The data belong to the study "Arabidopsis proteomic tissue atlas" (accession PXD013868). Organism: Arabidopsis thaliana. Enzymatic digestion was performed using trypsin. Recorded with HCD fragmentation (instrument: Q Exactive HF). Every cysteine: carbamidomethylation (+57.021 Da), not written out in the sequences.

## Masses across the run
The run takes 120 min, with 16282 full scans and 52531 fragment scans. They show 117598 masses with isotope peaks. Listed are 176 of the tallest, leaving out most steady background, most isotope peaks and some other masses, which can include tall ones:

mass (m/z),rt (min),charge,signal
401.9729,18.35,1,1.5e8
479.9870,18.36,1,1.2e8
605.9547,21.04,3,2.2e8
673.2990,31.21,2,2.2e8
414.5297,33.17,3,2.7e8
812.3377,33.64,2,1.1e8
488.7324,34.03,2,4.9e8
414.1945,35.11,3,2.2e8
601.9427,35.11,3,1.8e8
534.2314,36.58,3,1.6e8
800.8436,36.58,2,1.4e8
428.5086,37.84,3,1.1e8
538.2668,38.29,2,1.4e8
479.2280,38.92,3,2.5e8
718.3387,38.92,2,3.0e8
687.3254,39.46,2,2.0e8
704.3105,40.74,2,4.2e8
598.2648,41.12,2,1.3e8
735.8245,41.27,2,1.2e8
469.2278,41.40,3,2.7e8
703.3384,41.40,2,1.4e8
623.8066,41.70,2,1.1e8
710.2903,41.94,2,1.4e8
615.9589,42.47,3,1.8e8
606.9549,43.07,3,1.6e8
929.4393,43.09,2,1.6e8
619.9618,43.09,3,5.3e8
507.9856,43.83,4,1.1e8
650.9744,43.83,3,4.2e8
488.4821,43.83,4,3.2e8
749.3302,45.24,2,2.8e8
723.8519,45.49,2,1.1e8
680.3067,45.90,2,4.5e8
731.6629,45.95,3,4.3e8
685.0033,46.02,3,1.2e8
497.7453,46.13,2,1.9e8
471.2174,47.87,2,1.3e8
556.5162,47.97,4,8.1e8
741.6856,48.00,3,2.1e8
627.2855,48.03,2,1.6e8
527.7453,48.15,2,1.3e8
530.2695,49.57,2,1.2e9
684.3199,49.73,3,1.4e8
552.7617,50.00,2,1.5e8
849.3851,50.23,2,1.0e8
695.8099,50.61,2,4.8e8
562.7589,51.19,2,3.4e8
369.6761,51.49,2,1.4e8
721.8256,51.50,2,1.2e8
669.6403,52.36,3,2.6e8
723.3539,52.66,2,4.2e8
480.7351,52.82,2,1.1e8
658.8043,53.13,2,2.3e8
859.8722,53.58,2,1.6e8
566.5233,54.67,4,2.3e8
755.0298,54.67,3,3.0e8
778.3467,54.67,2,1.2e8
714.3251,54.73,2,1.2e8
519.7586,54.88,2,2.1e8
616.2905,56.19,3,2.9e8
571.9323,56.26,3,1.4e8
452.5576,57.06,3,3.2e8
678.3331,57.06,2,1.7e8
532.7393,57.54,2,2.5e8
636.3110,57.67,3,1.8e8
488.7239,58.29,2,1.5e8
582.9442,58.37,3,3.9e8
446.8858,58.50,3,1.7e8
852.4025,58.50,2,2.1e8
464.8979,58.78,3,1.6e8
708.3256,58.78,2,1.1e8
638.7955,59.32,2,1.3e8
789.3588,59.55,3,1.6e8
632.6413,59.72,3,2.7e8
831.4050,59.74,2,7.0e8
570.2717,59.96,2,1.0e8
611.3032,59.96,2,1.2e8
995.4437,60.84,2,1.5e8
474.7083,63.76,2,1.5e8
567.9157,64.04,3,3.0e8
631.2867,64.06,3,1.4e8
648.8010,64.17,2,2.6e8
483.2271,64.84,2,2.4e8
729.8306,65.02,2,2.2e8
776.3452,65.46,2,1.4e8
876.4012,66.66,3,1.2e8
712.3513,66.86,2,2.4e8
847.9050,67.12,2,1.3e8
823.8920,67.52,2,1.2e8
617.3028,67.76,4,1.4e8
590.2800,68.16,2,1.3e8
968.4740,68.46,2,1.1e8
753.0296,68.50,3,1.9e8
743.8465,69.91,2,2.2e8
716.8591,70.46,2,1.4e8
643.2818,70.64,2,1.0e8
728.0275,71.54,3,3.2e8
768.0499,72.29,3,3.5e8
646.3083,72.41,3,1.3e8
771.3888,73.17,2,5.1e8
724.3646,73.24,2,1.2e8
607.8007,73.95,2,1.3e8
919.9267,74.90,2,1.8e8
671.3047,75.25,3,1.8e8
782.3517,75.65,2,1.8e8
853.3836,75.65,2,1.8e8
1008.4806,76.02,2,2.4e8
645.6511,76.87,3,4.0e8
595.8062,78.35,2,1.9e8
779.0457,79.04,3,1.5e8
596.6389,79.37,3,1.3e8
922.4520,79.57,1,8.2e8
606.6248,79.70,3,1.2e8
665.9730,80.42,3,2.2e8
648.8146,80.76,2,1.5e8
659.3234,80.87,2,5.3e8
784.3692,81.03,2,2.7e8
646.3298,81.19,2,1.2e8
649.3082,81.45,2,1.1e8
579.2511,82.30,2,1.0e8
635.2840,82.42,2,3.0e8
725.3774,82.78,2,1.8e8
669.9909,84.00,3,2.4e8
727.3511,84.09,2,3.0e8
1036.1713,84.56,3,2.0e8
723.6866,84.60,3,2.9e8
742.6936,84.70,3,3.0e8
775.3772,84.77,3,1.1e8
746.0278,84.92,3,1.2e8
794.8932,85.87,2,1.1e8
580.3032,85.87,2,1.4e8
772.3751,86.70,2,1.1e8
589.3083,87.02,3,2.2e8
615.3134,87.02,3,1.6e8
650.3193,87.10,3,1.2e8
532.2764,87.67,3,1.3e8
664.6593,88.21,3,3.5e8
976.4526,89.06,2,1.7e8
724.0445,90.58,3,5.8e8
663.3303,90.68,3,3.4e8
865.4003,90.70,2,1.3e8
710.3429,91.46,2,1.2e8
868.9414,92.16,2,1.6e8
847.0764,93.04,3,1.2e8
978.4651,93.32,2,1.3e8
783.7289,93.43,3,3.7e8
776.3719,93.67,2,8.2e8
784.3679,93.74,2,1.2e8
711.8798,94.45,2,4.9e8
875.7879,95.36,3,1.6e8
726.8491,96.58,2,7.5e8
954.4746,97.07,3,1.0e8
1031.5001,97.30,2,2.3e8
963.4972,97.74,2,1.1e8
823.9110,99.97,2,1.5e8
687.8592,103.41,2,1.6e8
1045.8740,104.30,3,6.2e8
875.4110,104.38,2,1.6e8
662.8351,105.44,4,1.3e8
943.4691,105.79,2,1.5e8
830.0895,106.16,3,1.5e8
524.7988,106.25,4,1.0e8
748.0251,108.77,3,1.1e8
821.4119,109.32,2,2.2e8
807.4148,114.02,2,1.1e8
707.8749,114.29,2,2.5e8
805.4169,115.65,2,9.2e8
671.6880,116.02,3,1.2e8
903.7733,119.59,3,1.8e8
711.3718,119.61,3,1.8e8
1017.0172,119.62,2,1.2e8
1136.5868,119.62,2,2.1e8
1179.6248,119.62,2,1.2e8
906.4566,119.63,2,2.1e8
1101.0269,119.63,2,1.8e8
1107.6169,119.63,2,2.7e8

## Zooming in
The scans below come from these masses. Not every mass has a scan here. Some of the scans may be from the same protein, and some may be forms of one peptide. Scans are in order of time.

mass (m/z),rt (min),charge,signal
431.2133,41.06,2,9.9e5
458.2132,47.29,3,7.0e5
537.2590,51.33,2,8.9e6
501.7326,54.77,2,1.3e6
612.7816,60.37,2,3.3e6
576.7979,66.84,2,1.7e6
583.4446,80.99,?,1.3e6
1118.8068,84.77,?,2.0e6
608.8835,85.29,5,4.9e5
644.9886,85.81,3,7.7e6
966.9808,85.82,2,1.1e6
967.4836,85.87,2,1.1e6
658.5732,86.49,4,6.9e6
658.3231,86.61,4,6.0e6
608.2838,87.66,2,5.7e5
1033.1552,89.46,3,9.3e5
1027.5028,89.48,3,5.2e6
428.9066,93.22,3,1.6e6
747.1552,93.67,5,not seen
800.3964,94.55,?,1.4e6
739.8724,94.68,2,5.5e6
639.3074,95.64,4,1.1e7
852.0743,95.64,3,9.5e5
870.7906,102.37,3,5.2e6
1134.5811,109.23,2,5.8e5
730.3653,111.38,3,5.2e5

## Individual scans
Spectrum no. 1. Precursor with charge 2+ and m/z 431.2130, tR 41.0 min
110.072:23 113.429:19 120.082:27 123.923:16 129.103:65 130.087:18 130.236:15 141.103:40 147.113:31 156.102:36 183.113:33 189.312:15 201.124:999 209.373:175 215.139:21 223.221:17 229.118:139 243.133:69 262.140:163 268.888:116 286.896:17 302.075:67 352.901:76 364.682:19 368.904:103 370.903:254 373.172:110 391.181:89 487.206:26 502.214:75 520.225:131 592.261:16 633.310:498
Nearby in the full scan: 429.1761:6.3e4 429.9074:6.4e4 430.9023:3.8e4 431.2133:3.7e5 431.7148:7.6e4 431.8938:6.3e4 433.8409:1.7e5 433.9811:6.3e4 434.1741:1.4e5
Best match: DILEEDK, almost certain, 99%
From: Translocation protein SEC62 (At3g20920, A0A654F964)
Fragment annotation:
110.072 23 none
113.429 19 none
120.082 27 none
123.923 16 none
129.103 65 y(1)-H2O
130.087 18 y(1)-NH3
130.236 15 none
141.103 40 none
147.113 31 y(1)
156.102 36 none
183.113 33 none
189.312 15 none
201.124 999 a(2)
209.373 175 none
215.139 21 LE-CO internal
223.221 17 none
229.118 139 b(2)
243.133 69 LE internal
262.140 163 y(2)
268.888 116 none
286.896 17 none
302.075 67 none
352.901 76 none
364.682 19 none
368.904 103 none
370.903 254 none
373.172 110 y(3)-H2O
391.181 89 y(3)
487.206 26 LEED internal
502.214 75 y(4)-H2O
520.225 131 y(4)
592.261 16 none
633.310 498 y(5)

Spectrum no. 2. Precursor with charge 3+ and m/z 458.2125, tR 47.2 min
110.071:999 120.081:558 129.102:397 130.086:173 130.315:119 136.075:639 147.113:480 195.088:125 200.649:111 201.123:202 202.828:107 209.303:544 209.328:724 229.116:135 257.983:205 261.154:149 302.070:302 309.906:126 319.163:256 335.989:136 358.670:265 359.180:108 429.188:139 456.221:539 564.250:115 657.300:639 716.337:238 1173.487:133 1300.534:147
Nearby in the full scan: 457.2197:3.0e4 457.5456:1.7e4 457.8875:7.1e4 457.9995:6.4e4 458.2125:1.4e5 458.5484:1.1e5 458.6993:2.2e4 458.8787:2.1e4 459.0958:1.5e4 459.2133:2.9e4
Best match: SGFHIDPYHGDK, highly likely, 90%
From: Sucrose synthase 4 (SUS4, Q9LXL5)
Fragment annotation:
110.071 999 immonium H
120.081 558 immonium F
129.102 397 y(1)-H2O
130.086 173 y(1)-NH3
130.315 119 none
136.075 639 immonium Y
147.113 480 y(1)
195.088 125 HG internal
200.649 111 none
201.123 202 ID-CO internal
202.828 107 none
209.303 544 none
209.328 724 none
229.116 135 ID internal
257.983 205 none
261.154 149 none
302.070 302 none
309.906 126 none
319.163 256 y(3)
335.989 136 none
358.670 265 y(6)++
359.180 108 none
429.188 139 b(4)
456.221 539 y(4)
564.250 115 none
657.300 639 b(6)
716.337 238 y(6)
1173.487 133 none
1300.534 147 none

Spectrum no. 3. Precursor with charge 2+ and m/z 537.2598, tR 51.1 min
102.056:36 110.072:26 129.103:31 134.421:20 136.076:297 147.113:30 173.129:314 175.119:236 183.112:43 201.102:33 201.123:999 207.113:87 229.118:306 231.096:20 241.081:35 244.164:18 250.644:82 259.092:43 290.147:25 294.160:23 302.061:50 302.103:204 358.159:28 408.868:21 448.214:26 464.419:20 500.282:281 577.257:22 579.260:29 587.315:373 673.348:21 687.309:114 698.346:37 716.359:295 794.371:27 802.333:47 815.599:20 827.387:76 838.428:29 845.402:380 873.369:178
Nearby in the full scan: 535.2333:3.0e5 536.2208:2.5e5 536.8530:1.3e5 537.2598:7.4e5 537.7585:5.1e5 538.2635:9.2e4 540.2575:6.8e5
Best match: DLEESPLDR, almost certain, 99%
From: Protein NAR1 (NAR1, Q94CL6)
Fragment annotation:
102.056 36 immonium E
110.072 26 none
129.103 31 none
134.421 20 none
136.076 297 none
147.113 30 none
173.129 314 none
175.119 236 y(1)
183.112 43 none
201.102 33 none
201.123 999 a(2)
207.113 87 none
229.118 306 b(2)
231.096 20 EE-CO internal
241.081 35 EE-H2O internal
244.164 18 none
250.644 82 y(4)++
259.092 43 EE internal
290.147 25 y(2)
294.160 23 y(5)++
302.061 50 none
302.103 204 none
358.159 28 b(3)
408.868 21 none
448.214 26 none
464.419 20 none
500.282 281 y(4)
577.257 22 none
579.260 29 none
587.315 373 y(5)
673.348 21 none
687.309 114 none
698.346 37 y(6)-H2O
716.359 295 y(6)
794.371 27 none
802.333 47 none
815.599 20 none
827.387 76 y(7)-H2O
838.428 29 none
845.402 380 y(7)
873.369 178 none

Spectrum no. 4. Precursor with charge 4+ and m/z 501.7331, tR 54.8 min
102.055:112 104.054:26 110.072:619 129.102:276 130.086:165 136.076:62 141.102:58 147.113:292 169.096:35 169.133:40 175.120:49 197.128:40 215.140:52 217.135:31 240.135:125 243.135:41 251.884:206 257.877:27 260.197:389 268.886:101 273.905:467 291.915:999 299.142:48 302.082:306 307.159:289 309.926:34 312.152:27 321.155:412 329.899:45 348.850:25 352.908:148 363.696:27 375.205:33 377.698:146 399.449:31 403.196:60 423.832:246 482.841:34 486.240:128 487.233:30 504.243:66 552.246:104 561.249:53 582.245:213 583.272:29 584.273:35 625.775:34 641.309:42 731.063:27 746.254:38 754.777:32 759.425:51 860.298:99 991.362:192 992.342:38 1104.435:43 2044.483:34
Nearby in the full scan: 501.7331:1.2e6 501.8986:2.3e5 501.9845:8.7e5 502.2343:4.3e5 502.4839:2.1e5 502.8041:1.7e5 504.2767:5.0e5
Best match: no peptide assigned

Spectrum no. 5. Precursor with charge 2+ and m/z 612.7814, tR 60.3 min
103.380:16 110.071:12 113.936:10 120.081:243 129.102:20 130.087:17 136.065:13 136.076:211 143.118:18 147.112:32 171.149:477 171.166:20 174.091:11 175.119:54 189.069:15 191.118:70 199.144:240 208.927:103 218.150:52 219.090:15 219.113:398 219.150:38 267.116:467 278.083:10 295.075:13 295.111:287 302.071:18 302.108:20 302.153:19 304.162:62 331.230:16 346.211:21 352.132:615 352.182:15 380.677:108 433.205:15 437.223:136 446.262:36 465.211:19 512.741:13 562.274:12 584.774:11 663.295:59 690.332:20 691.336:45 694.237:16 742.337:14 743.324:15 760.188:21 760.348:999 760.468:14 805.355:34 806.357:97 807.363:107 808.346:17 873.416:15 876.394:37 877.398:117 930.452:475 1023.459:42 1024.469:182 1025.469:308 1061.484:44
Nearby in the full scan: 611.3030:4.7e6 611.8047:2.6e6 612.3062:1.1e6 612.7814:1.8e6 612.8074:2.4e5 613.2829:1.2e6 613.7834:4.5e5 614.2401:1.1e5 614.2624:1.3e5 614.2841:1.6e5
Best match: YMGLPTEEER, almost certain, 99%
From: Dipeptidyl peptidase IV-like protein (MOP9.8, Q9FNF6)
Fragment annotation:
103.380 16 none
110.071 12 none
113.936 10 none
120.081 243 none
129.102 20 none
130.087 17 none
136.065 13 none
136.076 211 immonium Y
143.118 18 none
147.112 32 none
171.149 477 none
171.166 20 none
174.091 11 none
175.119 54 y(1)
189.069 15 MG internal
191.118 70 none
199.144 240 none
208.927 103 none
218.150 52 none
219.090 15 none
219.113 398 none
219.150 38 none
267.116 467 a(2)
278.083 10 none
295.075 13 none
295.111 287 b(2)
302.071 18 none
302.108 20 none
302.153 19 MGL internal
304.162 62 y(2)
331.230 16 none
346.211 21 none
352.132 615 b(3)
352.182 15 none
380.677 108 y(6)++
433.205 15 y(3)
437.223 136 y(7)++
446.262 36 none
465.211 19 b(4)
512.741 13 none
562.274 12 b(5)
584.774 11 none
663.295 59 y(5)
690.332 20 none
691.336 45 none
694.237 16 none
742.337 14 y(6)-H2O
743.324 15 y(6)-NH3
760.188 21 none
760.348 999 y(6)
760.468 14 none
805.355 34 none
806.357 97 none
807.363 107 none
808.346 17 none
873.416 15 none
876.394 37 none
877.398 117 none
930.452 475 y(8)
1023.459 42 none
1024.469 182 none
1025.469 308 none
1061.484 44 y(9)
Likely also present: VVFADEDDIAK, 2+, precursor 611.30. Ions: 147.11 y(1) | 199.14 b(2) | 218.15 y(2) | 346.21 b(3) | 446.26 y(4) | 690.33 y(6) | 805.36 y(7) | 876.39 y(8) | 1023.46 y(9)

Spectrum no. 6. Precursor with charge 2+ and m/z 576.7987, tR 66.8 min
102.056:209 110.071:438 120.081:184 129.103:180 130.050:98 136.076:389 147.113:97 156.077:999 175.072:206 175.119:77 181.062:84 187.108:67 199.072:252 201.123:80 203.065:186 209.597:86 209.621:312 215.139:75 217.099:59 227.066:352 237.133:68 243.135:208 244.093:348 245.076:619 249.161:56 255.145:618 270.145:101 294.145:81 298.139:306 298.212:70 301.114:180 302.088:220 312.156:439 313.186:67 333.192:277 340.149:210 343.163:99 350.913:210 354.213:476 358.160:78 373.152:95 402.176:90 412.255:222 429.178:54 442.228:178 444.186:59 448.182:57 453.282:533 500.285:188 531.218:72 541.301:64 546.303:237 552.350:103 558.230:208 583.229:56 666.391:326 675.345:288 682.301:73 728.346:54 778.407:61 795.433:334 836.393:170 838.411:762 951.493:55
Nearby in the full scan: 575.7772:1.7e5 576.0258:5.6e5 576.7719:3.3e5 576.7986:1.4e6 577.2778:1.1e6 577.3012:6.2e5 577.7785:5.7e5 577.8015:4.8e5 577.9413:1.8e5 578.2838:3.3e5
Best match: EDIENVVVVH, almost certain, 99%
From: Phosphatidylinositol 3,4,5-trisphosphate 3-phosphatase and protein-tyrosine-phosphatase PTEN2A (PTEN2A, Q9LT75)
Fragment annotation:
102.056 209 a(1)
110.071 438 immonium H
120.081 184 none
129.103 180 none
130.050 98 none
136.076 389 none
147.113 97 none
156.077 999 y(1)
175.072 206 none
175.119 77 none
181.062 84 none
187.108 67 none
199.072 252 none
201.123 80 none
203.065 186 none
209.597 86 none
209.621 312 none
215.139 75 IE-CO internal
217.099 59 none
227.066 352 b(2)-H2O
237.133 68 y(2)-H2O
243.135 208 IE internal
244.093 348 EN internal
245.076 619 b(2)
249.161 56 none
255.145 618 y(2)
270.145 101 none
294.145 81 none
298.139 306 none
298.212 70 VVV internal
301.114 180 none
302.088 220 none
312.156 439 none
313.186 67 NVV internal
333.192 277 none
340.149 210 b(3)-H2O
343.163 99 ENV internal
350.913 210 none
354.213 476 y(3)
358.160 78 b(3)
373.152 95 none
402.176 90 none
412.255 222 NVVV internal
429.178 54 none
442.228 178 ENVV internal
444.186 59 none
448.182 57 none
453.282 533 y(4)
500.285 188 none
531.218 72 none
541.301 64 none
546.303 237 none
552.350 103 y(5)
558.230 208 none
583.229 56 none
666.391 326 y(6)
675.345 288 none
682.301 73 b(6)-H2O
728.346 54 none
778.407 61 y(7)-NH3
795.433 334 y(7)
836.393 170 none
838.411 762 none
951.493 55 none

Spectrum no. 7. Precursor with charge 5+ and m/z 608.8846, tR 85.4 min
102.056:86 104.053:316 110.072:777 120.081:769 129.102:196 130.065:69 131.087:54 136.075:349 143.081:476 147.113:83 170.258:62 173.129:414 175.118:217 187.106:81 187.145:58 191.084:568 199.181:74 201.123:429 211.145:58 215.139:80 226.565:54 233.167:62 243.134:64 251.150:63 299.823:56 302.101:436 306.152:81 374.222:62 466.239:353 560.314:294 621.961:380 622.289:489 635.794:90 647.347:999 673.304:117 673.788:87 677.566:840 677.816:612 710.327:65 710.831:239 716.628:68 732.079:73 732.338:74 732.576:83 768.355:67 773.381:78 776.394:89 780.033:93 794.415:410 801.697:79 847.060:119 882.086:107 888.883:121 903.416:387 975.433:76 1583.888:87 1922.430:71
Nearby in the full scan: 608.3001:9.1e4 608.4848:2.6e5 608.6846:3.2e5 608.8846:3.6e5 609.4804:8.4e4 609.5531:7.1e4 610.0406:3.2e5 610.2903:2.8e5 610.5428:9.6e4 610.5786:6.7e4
Best match: ISMPAHLM[Oxidation]YDGRDDNLFDHFSSVAQR as its M+2 isotope, about even, 50% / ISM[Oxidation]PAHLMYDGRDDNLFDHFSSVAQR as its M+2 isotope, about even, 40%
The doubt is over which residue is modified.
From: Stearoyl-[acyl-carrier-protein] 9-desaturase 1, chloroplastic (S-ACP-DES1, Q9LF04)
Fragment annotation for the leading candidate:
102.056 86 none
104.053 316 immonium M
110.072 777 immonium H
120.081 769 immonium F
129.102 196 none
130.065 69 none
131.087 54 none
136.075 349 immonium Y
143.081 476 none
147.113 83 none
170.258 62 none
173.129 414 a(2)
175.118 217 y(1)
187.106 81 SV internal
187.145 58 none
191.084 568 none
199.181 74 none
201.123 429 b(2)
211.145 58 none
215.139 80 none
226.565 54 none
233.167 62 none
243.134 64 none
251.150 63 HL internal
299.823 56 none
302.101 436 none
306.152 81 none
374.222 62 none
466.239 353 y(8)++
560.314 294 y(5)
621.961 380 y(16)+++
622.289 489 none
635.794 90 none
647.347 999 y(6)
673.304 117 none
673.788 87 none
677.566 840 none
677.816 612 none
710.327 65 none
710.831 239 none
716.628 68 none
732.079 73 none
732.338 74 none
732.576 83 none
768.355 67 y(13)++
773.381 78 none
776.394 89 y(7)-H2O
780.033 93 none
794.415 410 y(7)
801.697 79 none
847.060 119 y(21)+++
882.086 107 none
888.883 121 none
903.416 387 none
975.433 76 none
1583.888 87 none
1922.430 71 none

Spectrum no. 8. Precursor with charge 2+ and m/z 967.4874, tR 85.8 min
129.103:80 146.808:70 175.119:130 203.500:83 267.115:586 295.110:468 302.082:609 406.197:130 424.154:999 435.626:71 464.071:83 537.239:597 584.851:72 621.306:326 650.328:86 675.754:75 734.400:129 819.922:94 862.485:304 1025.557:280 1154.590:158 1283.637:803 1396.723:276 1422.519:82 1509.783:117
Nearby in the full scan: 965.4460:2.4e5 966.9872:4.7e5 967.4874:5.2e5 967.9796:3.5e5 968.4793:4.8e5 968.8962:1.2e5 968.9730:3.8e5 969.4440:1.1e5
Best match: MYELIEEYKLNGQFR as its M+1 isotope, almost certain, 99%
From: Sucrose synthase 4 (SUS4, Q9LXL5)
Fragment annotation:
129.103 80 none
146.808 70 none
175.119 130 y(1)
203.500 83 none
267.115 586 a(2)
295.110 468 b(2)
302.082 609 none
406.197 130 YEL internal
424.154 999 b(3)
435.626 71 none
464.071 83 none
537.239 597 b(4)
584.851 72 none
621.306 326 y(5)
650.328 86 b(5)
675.754 75 none
734.400 129 y(6)
819.922 94 y(13)++
862.485 304 y(7)
1025.557 280 y(8)
1154.590 158 y(9)
1283.637 803 y(10)
1396.723 276 y(11)
1422.519 82 none
1509.783 117 y(12)

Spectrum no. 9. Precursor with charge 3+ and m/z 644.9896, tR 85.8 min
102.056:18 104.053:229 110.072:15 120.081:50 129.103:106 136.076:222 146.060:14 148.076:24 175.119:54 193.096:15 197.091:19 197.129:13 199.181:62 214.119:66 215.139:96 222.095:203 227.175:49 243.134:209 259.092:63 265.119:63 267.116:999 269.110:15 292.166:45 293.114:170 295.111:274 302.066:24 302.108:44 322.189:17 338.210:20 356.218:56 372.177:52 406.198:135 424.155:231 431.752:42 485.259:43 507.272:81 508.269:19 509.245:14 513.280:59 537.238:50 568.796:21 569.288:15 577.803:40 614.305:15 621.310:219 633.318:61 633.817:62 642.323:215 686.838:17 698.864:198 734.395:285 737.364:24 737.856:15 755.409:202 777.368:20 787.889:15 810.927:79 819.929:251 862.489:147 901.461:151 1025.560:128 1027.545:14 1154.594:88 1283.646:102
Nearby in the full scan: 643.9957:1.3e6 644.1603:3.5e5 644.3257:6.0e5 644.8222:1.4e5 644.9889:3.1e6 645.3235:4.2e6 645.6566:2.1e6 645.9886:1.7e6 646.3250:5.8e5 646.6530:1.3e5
Best match: MYELIEEYKLNGQFR, almost certain, 99%
From: Sucrose synthase 4 (SUS4, Q9LXL5)
Fragment annotation:
102.056 18 immonium E
104.053 229 immonium M
110.072 15 none
120.081 50 immonium F
129.103 106 none
136.076 222 immonium Y
146.060 14 none
148.076 24 none
175.119 54 y(1)
193.096 15 none
197.091 19 none
197.129 13 none
199.181 62 LI-CO internal
214.119 66 none
215.139 96 EL-CO internal
222.095 203 none
227.175 49 LI internal
243.134 209 EL internal
259.092 63 EE internal
265.119 63 YE-CO internal
267.116 999 a(2)
269.110 15 none
292.166 45 YK internal
293.114 170 YE internal
295.111 274 b(2)
302.066 24 none
302.108 44 none
322.189 17 y(2)
338.210 20 ELI-H2O internal
356.218 56 ELI internal
372.177 52 IEE internal
406.198 135 YEL internal
424.155 231 b(3)
431.752 42 y(7)++
485.259 43 ELIE internal
507.272 81 y(4)
508.269 19 none
509.245 14 a(4)
513.280 59 y(8)++
537.238 50 b(4)
568.796 21 y(9)-H2O++
569.288 15 y(9)-NH3++
577.803 40 y(9)++
614.305 15 none
621.310 219 y(5)
633.318 61 y(10)-H2O++
633.817 62 y(10)-H2O++ iso1
642.323 215 y(10)++
686.838 17 none
698.864 198 y(11)++
734.395 285 y(6)
737.364 24 none
737.856 15 none
755.409 202 y(12)++
777.368 20 none
787.889 15 none
810.927 79 y(13)-H2O++
819.929 251 y(13)++
862.489 147 y(7)
901.461 151 y(14)++
1025.560 128 y(8)
1027.545 14 none
1154.594 88 y(9)
1283.646 102 y(10)

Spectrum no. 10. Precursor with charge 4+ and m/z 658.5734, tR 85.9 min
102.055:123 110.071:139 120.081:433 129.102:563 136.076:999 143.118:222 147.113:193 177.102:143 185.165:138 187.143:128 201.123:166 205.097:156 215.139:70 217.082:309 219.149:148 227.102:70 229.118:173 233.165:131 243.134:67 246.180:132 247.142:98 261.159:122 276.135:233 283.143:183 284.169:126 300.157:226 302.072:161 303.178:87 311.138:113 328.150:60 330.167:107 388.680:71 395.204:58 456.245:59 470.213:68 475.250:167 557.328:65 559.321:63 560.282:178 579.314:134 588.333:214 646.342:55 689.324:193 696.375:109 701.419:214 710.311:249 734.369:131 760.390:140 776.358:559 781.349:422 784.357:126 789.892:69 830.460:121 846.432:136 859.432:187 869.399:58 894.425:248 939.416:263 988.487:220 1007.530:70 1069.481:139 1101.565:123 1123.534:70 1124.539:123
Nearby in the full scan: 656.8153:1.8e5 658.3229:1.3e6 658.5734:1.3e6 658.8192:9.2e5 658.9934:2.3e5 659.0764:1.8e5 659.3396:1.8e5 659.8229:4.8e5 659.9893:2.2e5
Best match: KAEEYLM[Oxidation]ELKPETLYSEFEHK as its M+1 isotope, highly likely, 90%
From: Sucrose synthase 4 (SUS4, Q9LXL5)
Fragment annotation:
102.055 123 immonium E
110.071 139 immonium H
120.081 433 immonium F
129.102 563 y(1)-H2O
136.076 999 immonium Y
143.118 222 none
147.113 193 y(1)
177.102 143 none
185.165 138 none
187.143 128 none
201.123 166 none
205.097 156 none
215.139 70 none
217.082 309 none
219.149 148 none
227.102 70 none
229.118 173 none
233.165 131 none
243.134 67 none
246.180 132 none
247.142 98 none
261.159 122 none
276.135 233 none
283.143 183 none
284.169 126 y(2)
300.157 226 none
302.072 161 none
303.178 87 none
311.138 113 none
328.150 60 PET internal
330.167 107 none
388.680 71 y(6)++
395.204 58 y(3)-H2O
456.245 59 KPET internal
470.213 68 y(7)++
475.250 167 none
557.328 65 none
559.321 63 none
560.282 178 y(4)
579.314 134 none
588.333 214 none
646.342 55 none
689.324 193 y(5)
696.375 109 none
701.419 214 none
710.311 249 none
734.369 131 b(6)
760.390 140 none
776.358 559 y(6)
781.349 422 none
784.357 126 none
789.892 69 b(13)++
830.460 121 none
846.432 136 b(14)++
859.432 187 none
869.399 58 none
894.425 248 none
939.416 263 y(7)
988.487 220 none
1007.530 70 none
1069.481 139 none
1101.565 123 none
1123.534 70 b(9)
1124.539 123 b(9) iso1

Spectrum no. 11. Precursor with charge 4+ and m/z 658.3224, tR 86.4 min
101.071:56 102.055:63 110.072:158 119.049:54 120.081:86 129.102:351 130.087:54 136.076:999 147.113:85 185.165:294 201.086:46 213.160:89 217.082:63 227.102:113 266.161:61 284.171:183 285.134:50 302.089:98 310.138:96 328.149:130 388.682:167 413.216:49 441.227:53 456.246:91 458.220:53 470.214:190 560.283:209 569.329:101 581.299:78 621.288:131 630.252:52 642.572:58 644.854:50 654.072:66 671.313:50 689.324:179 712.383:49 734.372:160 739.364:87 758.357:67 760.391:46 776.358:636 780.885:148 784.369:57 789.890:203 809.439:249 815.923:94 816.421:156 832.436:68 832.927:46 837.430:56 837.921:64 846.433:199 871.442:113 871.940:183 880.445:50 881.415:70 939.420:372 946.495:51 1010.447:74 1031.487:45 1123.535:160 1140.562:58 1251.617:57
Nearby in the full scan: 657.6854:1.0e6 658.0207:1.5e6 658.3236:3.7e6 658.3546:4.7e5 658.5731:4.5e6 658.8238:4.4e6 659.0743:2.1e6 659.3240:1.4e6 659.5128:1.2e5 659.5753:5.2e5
Best match: KAEEYLM[Oxidation]ELKPETLYSEFEHK, almost certain, 99%
From: Sucrose synthase 4 (SUS4, Q9LXL5)
Fragment annotation:
101.071 56 none
102.055 63 immonium E
110.072 158 immonium H
119.049 54 none
120.081 86 immonium F
129.102 351 y(1)-H2O
130.087 54 y(1)-NH3
136.076 999 immonium Y
147.113 85 y(1)
185.165 294 none
201.086 46 AE internal
213.160 89 none
217.082 63 SE internal
227.102 113 PE internal
266.161 61 y(2)-H2O
284.171 183 y(2)
285.134 50 none
302.089 98 none
310.138 96 PET-H2O internal
328.149 130 PET internal
388.682 167 y(6)++
413.216 49 y(3)
441.227 53 none
456.246 91 KPET internal
458.220 53 b(4)
470.214 190 y(7)++
560.283 209 y(4)
569.329 101 none
581.299 78 none
621.288 131 b(5)
630.252 52 none
642.572 58 none
644.854 50 none
654.072 66 precursor-NH3++++
671.313 50 y(5)-H2O
689.324 179 y(5)
712.383 49 none
734.372 160 b(6)
739.364 87 b(12)++
758.357 67 none
760.391 46 none
776.358 636 y(6)
780.885 148 b(13)-H2O++
784.369 57 none
789.890 203 b(13)++
809.439 249 none
815.923 94 none
816.421 156 none
832.436 68 none
832.927 46 none
837.430 56 b(14)-H2O++
837.921 64 b(14)-NH3++
846.433 199 b(14)++
871.442 113 none
871.940 183 none
880.445 50 none
881.415 70 b(7)
939.420 372 y(7)
946.495 51 none
1010.447 74 b(8)
1031.487 45 none
1123.535 160 b(9)
1140.562 58 none
1251.617 57 b(10)

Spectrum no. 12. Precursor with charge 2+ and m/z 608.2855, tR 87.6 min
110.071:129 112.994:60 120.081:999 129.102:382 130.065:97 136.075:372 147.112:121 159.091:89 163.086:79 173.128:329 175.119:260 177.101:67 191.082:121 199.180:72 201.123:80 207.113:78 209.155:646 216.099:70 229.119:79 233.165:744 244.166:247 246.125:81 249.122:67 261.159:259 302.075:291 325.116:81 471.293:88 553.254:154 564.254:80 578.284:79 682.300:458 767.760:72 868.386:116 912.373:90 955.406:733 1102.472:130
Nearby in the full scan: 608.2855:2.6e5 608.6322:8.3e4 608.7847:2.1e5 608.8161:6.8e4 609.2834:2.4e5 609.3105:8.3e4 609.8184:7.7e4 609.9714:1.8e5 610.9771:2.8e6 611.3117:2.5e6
Best match: IFSWEFCAR, almost certain, 99%
From: Transcriptional corepressor SEUSS (SEU, Q8W234)
Fragment annotation:
110.071 129 none
112.994 60 none
120.081 999 immonium F
129.102 382 none
130.065 97 none
136.075 372 none
147.112 121 none
159.091 89 immonium W
163.086 79 none
173.128 329 none
175.119 260 y(1)
177.101 67 none
191.082 121 none
199.180 72 none
201.123 80 none
207.113 78 none
209.155 646 none
216.099 70 none
229.119 79 none
233.165 744 a(2)
244.166 247 none
246.125 81 none
249.122 67 none
261.159 259 b(2)
302.075 291 none
325.116 81 none
471.293 88 none
553.254 154 y(4)
564.254 80 none
578.284 79 none
682.300 458 y(5)
767.760 72 none
868.386 116 none
912.373 90 none
955.406 733 y(7)
1102.472 130 y(8)

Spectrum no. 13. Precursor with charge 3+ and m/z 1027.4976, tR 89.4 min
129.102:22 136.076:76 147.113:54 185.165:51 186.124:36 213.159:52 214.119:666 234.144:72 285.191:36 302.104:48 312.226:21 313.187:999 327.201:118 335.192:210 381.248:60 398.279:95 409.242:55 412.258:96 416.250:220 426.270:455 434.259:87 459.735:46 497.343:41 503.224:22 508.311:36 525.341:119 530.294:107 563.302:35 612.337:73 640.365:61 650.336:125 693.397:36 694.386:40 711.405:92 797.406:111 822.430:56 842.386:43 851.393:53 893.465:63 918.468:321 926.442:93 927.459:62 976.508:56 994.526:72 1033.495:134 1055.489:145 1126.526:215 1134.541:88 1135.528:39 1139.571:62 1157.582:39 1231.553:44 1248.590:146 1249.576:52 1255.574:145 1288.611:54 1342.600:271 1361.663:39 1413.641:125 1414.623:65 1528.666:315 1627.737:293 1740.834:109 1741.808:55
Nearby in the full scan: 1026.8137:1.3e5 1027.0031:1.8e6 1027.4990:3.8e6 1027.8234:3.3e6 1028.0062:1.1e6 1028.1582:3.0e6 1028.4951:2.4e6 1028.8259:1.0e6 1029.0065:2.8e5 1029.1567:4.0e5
Best match: ELIHSLEATYMNDTTLNTDPYQNPTAK, highly likely, 90%
From: Protein NAR1 (NAR1, Q94CL6)
Fragment annotation:
129.102 22 y(1)-H2O
136.076 76 immonium Y
147.113 54 y(1)
185.165 51 none
186.124 36 none
213.159 52 none
214.119 666 none
234.144 72 none
285.191 36 none
302.104 48 none
312.226 21 none
313.187 999 none
327.201 118 none
335.192 210 none
381.248 60 none
398.279 95 none
409.242 55 none
412.258 96 none
416.250 220 y(4)
426.270 455 none
434.259 87 none
459.735 46 y(8)++
497.343 41 none
503.224 22 PYQN internal
508.311 36 none
525.341 119 none
530.294 107 y(5)
563.302 35 none
612.337 73 none
640.365 61 none
650.336 125 none
693.397 36 b(6)
694.386 40 none
711.405 92 none
797.406 111 none
822.430 56 b(7)
842.386 43 none
851.393 53 b(15)-H2O++
893.465 63 b(8)
918.468 321 y(8)
926.442 93 none
927.459 62 none
976.508 56 b(9)-H2O
994.526 72 b(9)
1033.495 134 y(9)
1055.489 145 none
1126.526 215 none
1134.541 88 y(10)
1135.528 39 none
1139.571 62 b(10)-H2O
1157.582 39 b(10)
1231.553 44 y(11)-NH3
1248.590 146 y(11)
1249.576 52 none
1255.574 145 none
1288.611 54 b(11)
1342.600 271 none
1361.663 39 y(12)
1413.641 125 none
1414.623 65 none
1528.666 315 none
1627.737 293 none
1740.834 109 none
1741.808 55 none
Likely also present: VNVIVDASEAEEFSEVTSK, 2+, precursor 1027.00. Ions: 214.12 b(2) | 234.14 y(2) | 313.19 b(3) | 335.19 y(3) | 426.27 b(4) | 434.26 y(4) | 525.34 b(5) | 563.30 y(5) | 640.37 b(6) | 650.34 y(6) | 711.41 b(7) | 797.41 y(7) | 926.44 y(8) | 1055.49 y(9) | 1126.53 y(10) | 1255.57 y(11) | 1342.60 y(12) | 1413.64 y(13) | 1528.67 y(14) | 1627.74 y(15)

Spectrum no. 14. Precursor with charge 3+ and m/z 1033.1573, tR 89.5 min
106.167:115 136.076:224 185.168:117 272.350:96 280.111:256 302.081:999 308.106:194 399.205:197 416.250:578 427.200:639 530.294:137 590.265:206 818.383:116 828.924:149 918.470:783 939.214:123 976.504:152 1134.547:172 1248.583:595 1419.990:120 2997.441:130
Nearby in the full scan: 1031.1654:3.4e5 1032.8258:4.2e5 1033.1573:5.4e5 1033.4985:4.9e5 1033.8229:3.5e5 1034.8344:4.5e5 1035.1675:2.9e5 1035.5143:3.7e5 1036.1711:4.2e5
Best match: ELIHSLEATYM[Oxidation]NDTTLNTDPYQNPTAK as its M+1 isotope, about even, 60%
From: Protein NAR1 (NAR1, Q94CL6), if the peptide is right
Fragment annotation:
106.167 115 none
136.076 224 immonium Y
185.168 117 none
272.350 96 none
280.111 256 none
302.081 999 none
308.106 194 none
399.205 197 none
416.250 578 y(4)
427.200 639 none
530.294 137 y(5)
590.265 206 none
818.383 116 none
828.924 149 none
918.470 783 y(8)
939.214 123 none
976.504 152 b(9)-H2O
1134.547 172 y(10)
1248.583 595 y(11)
1419.990 120 none
2997.441 130 none

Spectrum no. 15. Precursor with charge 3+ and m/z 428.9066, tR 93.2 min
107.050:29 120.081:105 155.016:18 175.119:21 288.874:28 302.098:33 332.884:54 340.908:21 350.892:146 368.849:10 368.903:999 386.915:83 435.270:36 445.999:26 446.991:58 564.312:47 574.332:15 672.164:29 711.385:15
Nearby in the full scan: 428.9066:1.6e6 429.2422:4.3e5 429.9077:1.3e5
Best match: LKGGAFFEFLR, highly likely, 90%
From: Sucrose synthase 4 (SUS4, Q9LXL5)
Fragment annotation:
107.050 29 none
120.081 105 immonium F
155.016 18 none
175.119 21 y(1)
288.874 28 none
302.098 33 none
332.884 54 none
340.908 21 none
350.892 146 none
368.849 10 none
368.903 999 none
386.915 83 none
435.270 36 y(3)
445.999 26 none
446.991 58 none
564.312 47 y(4)
574.332 15 b(6)
672.164 29 none
711.385 15 y(5)

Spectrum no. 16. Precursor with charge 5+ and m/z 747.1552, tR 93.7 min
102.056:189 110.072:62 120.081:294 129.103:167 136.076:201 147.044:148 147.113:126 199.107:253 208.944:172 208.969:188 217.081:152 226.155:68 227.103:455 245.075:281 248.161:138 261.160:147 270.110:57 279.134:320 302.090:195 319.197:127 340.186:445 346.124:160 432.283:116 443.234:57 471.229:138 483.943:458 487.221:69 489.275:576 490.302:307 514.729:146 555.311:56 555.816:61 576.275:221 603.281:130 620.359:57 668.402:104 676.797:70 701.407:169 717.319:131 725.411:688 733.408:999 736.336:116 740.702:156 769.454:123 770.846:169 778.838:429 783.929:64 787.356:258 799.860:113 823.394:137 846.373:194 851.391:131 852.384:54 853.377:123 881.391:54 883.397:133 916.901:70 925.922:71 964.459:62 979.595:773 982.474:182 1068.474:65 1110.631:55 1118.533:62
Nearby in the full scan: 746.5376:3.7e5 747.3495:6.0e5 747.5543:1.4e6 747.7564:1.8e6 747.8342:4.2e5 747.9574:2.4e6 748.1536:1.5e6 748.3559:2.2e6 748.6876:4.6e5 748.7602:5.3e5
Best match: unknown

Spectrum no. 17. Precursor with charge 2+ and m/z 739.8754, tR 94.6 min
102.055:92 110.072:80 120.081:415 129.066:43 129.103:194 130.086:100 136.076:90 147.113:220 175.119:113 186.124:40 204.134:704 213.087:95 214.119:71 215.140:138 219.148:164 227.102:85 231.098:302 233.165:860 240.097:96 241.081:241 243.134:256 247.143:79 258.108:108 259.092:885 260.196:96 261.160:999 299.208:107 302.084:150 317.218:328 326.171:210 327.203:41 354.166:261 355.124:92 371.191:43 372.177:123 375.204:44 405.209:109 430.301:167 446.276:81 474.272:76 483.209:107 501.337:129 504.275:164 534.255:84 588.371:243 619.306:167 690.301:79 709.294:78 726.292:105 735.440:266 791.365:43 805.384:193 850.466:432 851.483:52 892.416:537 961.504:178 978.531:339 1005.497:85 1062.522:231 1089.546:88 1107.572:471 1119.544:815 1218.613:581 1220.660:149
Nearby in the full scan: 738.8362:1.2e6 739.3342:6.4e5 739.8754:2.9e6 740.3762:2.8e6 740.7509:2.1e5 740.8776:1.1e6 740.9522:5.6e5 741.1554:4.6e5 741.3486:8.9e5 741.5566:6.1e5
Best match: EEIEQDFSALIGK, almost certain, 99%
From: hypothetical protein (At3g18295, A0A5S9XDF9)
Fragment annotation:
102.055 92 a(1)
110.072 80 none
120.081 415 immonium F
129.066 43 none
129.103 194 y(1)-H2O
130.086 100 y(1)-NH3
136.076 90 none
147.113 220 y(1)
175.119 113 none
186.124 40 y(2)-H2O
204.134 704 y(2)
213.087 95 none
214.119 71 none
215.140 138 EI-CO internal
219.148 164 none
227.102 85 none
231.098 302 a(2)
233.165 860 none
240.097 96 EQ-H2O internal
241.081 241 b(2)-H2O
243.134 256 EI internal
247.143 79 none
258.108 108 EQ internal
259.092 885 b(2)
260.196 96 none
261.160 999 none
299.208 107 y(3)-H2O
302.084 150 none
317.218 328 y(3)
326.171 210 none
327.203 41 none
354.166 261 b(3)-H2O
355.124 92 none
371.191 43 IEQ internal
372.177 123 b(3)
375.204 44 none
405.209 109 none
430.301 167 y(4)
446.276 81 none
474.272 76 none
483.209 107 b(4)-H2O
501.337 129 y(5)
504.275 164 none
534.255 84 none
588.371 243 y(6)
619.306 167 none
690.301 79 none
709.294 78 none
726.292 105 b(6)-H2O
735.440 266 y(7)
791.365 43 none
805.384 193 none
850.466 432 y(8)
851.483 52 none
892.416 537 none
961.504 178 y(9)-NH3
978.531 339 y(9)
1005.497 85 none
1062.522 231 none
1089.546 88 none
1107.572 471 y(10)
1119.544 815 none
1218.613 581 none
1220.660 149 y(11)

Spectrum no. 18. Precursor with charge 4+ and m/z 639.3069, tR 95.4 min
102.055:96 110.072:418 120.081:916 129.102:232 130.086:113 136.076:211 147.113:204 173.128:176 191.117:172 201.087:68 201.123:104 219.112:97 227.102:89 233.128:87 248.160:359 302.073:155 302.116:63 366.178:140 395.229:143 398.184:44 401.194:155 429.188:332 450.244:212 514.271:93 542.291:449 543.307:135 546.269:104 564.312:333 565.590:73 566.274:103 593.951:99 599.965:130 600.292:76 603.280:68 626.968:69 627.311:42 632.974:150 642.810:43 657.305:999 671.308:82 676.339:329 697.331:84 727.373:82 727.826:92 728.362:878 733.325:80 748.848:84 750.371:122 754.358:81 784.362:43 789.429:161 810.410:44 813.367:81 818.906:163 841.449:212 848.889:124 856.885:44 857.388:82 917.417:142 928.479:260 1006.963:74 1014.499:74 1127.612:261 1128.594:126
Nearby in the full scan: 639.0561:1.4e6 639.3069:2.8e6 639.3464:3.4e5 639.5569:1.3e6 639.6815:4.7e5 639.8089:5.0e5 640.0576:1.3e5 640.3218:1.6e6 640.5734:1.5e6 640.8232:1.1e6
Best match: SGFHIDPYHGDKAAESLADFFTK as its M+1 isotope, almost certain, 99%
From: Sucrose synthase 4 (SUS4, Q9LXL5)
Fragment annotation:
102.055 96 immonium E
110.072 418 immonium H
120.081 916 immonium F
129.102 232 y(1)-H2O
130.086 113 y(1)-NH3
136.076 211 immonium Y
147.113 204 y(1)
173.128 176 SL-CO internal
191.117 172 none
201.087 68 AE internal
201.123 104 SL internal
219.112 97 none
227.102 89 none
233.128 87 none
248.160 359 y(2)
302.073 155 none
302.116 63 none
366.178 140 HID internal
395.229 143 y(3)
398.184 44 PYH internal
401.194 155 a(4)
429.188 332 b(4)
450.244 212 none
514.271 93 none
542.291 449 y(4)
543.307 135 none
546.269 104 y(15)+++
564.312 333 none
565.590 73 none
566.274 103 y(20)++++
593.951 99 none
599.965 130 none
600.292 76 y(11)++
603.280 68 none
626.968 69 none
627.311 42 none
632.974 150 b(18)+++
642.810 43 none
657.305 999 b(6)
671.308 82 b(19)+++
676.339 329 none
697.331 84 none
727.373 82 none
727.826 92 none
728.362 878 y(6)
733.325 80 none
748.848 84 b(14)++
750.371 122 y(14)++
754.358 81 b(7)
784.362 43 none
789.429 161 none
810.410 44 none
813.367 81 b(15)++
818.906 163 y(15)++
841.449 212 y(7)
848.889 124 none
856.885 44 b(16)++
857.388 82 b(16)++ iso1
917.417 142 b(8)
928.479 260 y(8)
1006.963 74 none
1014.499 74 none
1127.612 261 none
1128.594 126 none

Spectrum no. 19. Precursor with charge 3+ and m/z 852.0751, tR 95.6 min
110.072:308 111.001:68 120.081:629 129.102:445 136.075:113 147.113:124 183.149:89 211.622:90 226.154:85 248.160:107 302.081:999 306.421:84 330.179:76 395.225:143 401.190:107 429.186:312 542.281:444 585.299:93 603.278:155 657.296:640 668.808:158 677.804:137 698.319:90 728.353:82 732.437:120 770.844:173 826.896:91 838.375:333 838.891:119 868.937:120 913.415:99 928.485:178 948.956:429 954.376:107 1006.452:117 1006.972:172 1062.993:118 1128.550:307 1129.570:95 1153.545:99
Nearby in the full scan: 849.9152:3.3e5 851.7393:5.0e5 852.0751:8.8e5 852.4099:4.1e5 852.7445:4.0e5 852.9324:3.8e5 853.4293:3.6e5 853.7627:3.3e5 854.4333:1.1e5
Best match: SGFHIDPYHGDKAAESLADFFTK as its M+1 isotope, almost certain, 99%
From: Sucrose synthase 4 (SUS4, Q9LXL5)
Fragment annotation:
110.072 308 immonium H
111.001 68 none
120.081 629 immonium F
129.102 445 y(1)-H2O
136.075 113 immonium Y
147.113 124 y(1)
183.149 89 none
211.622 90 none
226.154 85 none
248.160 107 y(2)
302.081 999 none
306.421 84 none
330.179 76 none
395.225 143 y(3)
401.190 107 a(4)
429.186 312 b(4)
542.281 444 b(5)
585.299 93 none
603.278 155 none
657.296 640 b(6)
668.808 158 b(12)-H2O++
677.804 137 b(12)++
698.319 90 PYHGDK internal
728.353 82 y(6)
732.437 120 none
770.844 173 none
826.896 91 none
838.375 333 none
838.891 119 none
868.937 120 none
913.415 99 b(17)++
928.485 178 y(8)
948.956 429 b(18)++
954.376 107 none
1006.452 117 b(19)++
1006.972 172 none
1062.993 118 y(19)++
1128.550 307 y(10)
1129.570 95 none
1153.545 99 b(21)++

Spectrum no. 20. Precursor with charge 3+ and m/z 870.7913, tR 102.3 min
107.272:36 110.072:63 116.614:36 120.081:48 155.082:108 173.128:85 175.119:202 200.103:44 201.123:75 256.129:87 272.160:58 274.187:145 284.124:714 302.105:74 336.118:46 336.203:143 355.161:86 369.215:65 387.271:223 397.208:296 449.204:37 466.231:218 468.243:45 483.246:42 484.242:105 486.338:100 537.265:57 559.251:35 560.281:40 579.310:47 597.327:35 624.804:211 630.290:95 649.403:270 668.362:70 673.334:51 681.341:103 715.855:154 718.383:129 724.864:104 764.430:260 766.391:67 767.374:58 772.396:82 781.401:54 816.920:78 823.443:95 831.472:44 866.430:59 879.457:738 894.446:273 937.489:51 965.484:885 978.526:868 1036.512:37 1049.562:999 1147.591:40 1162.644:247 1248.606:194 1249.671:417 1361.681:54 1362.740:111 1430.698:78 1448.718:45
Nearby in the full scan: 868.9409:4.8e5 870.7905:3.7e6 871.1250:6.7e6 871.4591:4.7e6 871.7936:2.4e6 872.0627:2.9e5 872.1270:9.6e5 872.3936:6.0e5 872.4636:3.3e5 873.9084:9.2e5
Best match: VVHPFDAQAPGELSLAVDDYVIVR, almost certain, 99%
From: SH3 domain-containing protein 1 (SH3P1, Q9C865)
Fragment annotation:
107.272 36 none
110.072 63 immonium H
116.614 36 none
120.081 48 immonium F
155.082 108 PG internal
173.128 85 LS-CO internal
175.119 202 y(1)
200.103 44 AQ internal
201.123 75 LS internal
256.129 87 none
272.160 58 SLA internal
274.187 145 y(2)
284.124 714 PGE internal
302.105 74 none
336.118 46 none
336.203 143 b(3)
355.161 86 APGE internal
369.215 65 none
387.271 223 y(3)
397.208 296 PGEL internal
449.204 37 none
466.231 218 none
468.243 45 none
483.246 42 b(9)++
484.242 105 PGELS internal
486.338 100 y(4)
537.265 57 none
559.251 35 PFDAQ internal
560.281 40 b(11)++
579.310 47 none
597.327 35 PGELSL internal
624.804 211 b(12)++
630.290 95 PFDAQA internal
649.403 270 y(5)
668.362 70 none
673.334 51 none
681.341 103 b(13)++
715.855 154 b(14)-H2O++
718.383 129 none
724.864 104 b(14)++
764.430 260 y(6)
766.391 67 b(7)
767.374 58 none
772.396 82 b(15)-H2O++
781.401 54 b(15)++
816.920 78 b(16)++
823.443 95 y(15)++
831.472 44 none
866.430 59 none
879.457 738 y(7)
894.446 273 b(8)
937.489 51 a(9)
965.484 885 b(9)
978.526 868 y(8)
1036.512 37 none
1049.562 999 y(9)
1147.591 40 none
1162.644 247 y(10)
1248.606 194 b(12)
1249.671 417 y(11)
1361.681 54 b(13)
1362.740 111 none
1430.698 78 b(14)-H2O
1448.718 45 b(14)

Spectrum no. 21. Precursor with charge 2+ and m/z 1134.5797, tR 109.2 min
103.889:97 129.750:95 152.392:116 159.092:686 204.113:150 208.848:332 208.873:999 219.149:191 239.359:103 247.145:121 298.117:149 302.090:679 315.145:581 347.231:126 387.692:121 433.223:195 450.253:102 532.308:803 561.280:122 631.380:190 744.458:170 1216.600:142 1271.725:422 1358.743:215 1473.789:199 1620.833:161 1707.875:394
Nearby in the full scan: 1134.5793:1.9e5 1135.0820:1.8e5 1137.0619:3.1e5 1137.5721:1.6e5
Best match: FVWQSFDSPTDTLLVGQSLK, almost certain, 99%
From: EP1-like glycoprotein 3 (At1g78850, Q9ZVA4) (or a close relative)
Fragment annotation:
103.889 97 none
129.750 95 none
152.392 116 none
159.092 686 immonium W
204.113 150 none
208.848 332 none
208.873 999 none
219.149 191 a(2)
239.359 103 none
247.145 121 b(2)
298.117 149 none
302.090 679 none
315.145 581 WQ internal
347.231 126 y(3)
387.692 121 none
433.223 195 b(3)
450.253 102 none
532.308 803 y(5)
561.280 122 b(4)
631.380 190 y(6)
744.458 170 y(7)
1216.600 142 none
1271.725 422 y(12)
1358.743 215 y(13)
1473.789 199 y(14)
1620.833 161 y(15)
1707.875 394 y(16)

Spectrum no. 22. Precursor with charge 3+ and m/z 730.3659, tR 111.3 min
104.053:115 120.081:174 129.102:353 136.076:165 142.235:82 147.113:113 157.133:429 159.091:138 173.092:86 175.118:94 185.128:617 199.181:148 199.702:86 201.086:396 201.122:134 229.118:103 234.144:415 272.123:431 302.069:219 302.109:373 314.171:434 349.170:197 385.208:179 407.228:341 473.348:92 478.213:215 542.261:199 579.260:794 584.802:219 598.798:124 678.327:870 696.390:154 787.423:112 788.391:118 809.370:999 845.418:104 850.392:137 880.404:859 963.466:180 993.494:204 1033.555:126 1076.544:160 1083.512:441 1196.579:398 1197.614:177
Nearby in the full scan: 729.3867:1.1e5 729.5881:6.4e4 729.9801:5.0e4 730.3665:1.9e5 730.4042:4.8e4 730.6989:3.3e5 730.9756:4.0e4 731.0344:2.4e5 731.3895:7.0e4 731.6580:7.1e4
Best match: IAEWNPEKDLLAMVTEDSK, almost certain, 99%
From: Anaphase-promoting complex subunit 4 (APC4, O65418)
Fragment annotation:
104.053 115 immonium M
120.081 174 none
129.102 353 y(1)-H2O
136.076 165 none
142.235 82 none
147.113 113 y(1)
157.133 429 a(2)
159.091 138 immonium W
173.092 86 AE-CO internal
175.118 94 none
185.128 617 b(2)
199.181 148 none
199.702 86 none
201.086 396 AE internal
201.122 134 VT internal
229.118 103 DL internal
234.144 415 y(2)
272.123 431 none
302.069 219 none
302.109 373 none
314.171 434 b(3)
349.170 197 y(3)
385.208 179 none
407.228 341 none
473.348 92 none
478.213 215 y(4)
542.261 199 b(9)++
579.260 794 y(5)
584.802 219 none
598.798 124 b(10)++
678.327 870 y(6)
696.390 154 PEKDLL internal
787.423 112 none
788.391 118 y(14)++
809.370 999 y(7)
845.418 104 y(15)++
850.392 137 none
880.404 859 y(8)
963.466 180 none
993.494 204 y(9)
1033.555 126 none
1076.544 160 none
1083.512 441 b(9)
1196.579 398 b(10)
1197.614 177 none

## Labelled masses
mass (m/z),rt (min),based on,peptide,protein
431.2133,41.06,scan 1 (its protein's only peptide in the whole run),DILEEDK,Translocation protein SEC62 (A0A654F964) (rests on one peptide)
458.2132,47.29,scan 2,SGFHIDPYHGDK,SUS4
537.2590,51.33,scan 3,DLEESPLDR,NAR1
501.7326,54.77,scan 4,unknown,-
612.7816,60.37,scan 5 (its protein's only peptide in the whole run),YMGLPTEEER,MOP9.8 (rests on one peptide)
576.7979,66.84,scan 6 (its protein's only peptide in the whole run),EDIENVVVVH,PTEN2A (rests on one peptide)
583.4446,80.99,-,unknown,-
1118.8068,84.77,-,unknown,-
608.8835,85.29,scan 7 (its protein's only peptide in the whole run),ISMPAHLM[Oxidation]YDGRDDNLFDHFSSVAQR as its M+2 isotope (site uncertain),S-ACP-DES1 (rests on one peptide)
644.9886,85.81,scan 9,MYELIEEYKLNGQFR,SUS4
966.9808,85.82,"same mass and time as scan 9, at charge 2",MYELIEEYKLNGQFR,SUS4
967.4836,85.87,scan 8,MYELIEEYKLNGQFR as its M+1 isotope,SUS4
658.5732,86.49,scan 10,KAEEYLM[Oxidation]ELKPETLYSEFEHK as its M+1 isotope,SUS4
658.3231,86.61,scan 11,KAEEYLM[Oxidation]ELKPETLYSEFEHK,SUS4
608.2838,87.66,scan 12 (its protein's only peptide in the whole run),IFSWEFCAR,SEU (rests on one peptide)
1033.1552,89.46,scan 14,ELIHSLEATYM[Oxidation]NDTTLNTDPYQNPTAK as its M+1 isotope (uncertain),"NAR1, if the peptide is right"
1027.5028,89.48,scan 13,ELIHSLEATYMNDTTLNTDPYQNPTAK,NAR1
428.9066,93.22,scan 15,LKGGAFFEFLR,SUS4
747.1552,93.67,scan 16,unknown,-
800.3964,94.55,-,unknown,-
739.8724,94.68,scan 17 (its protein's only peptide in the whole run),EEIEQDFSALIGK,hypothetical protein (A0A5S9XDF9) (rests on one peptide)
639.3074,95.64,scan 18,SGFHIDPYHGDKAAESLADFFTK as its M+1 isotope,SUS4
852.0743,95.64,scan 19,SGFHIDPYHGDKAAESLADFFTK as its M+1 isotope,SUS4
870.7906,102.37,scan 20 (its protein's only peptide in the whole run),VVHPFDAQAPGELSLAVDDYVIVR,SH3P1 (rests on one peptide)
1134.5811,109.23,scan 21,FVWQSFDSPTDTLLVGQSLK,At1g78850 (or a close relative)
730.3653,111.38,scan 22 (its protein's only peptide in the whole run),IAEWNPEKDLLAMVTEDSK,APC4 (rests on one peptide)

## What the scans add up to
- Scans 2, 8, 9, 10, 11, 15, 18 and 19: 5 peptides of Sucrose synthase 4 (SUS4, Q9LXL5). These scans cover residues 64-74, 212-232, 629-643 and 708-730 of its 808 residues.
- Scans 3 and 13: 2 peptides of Protein NAR1 (NAR1, Q94CL6). These scans cover residues 284-292 and 411-437 of its 474 residues. Scan 14 may belong here too.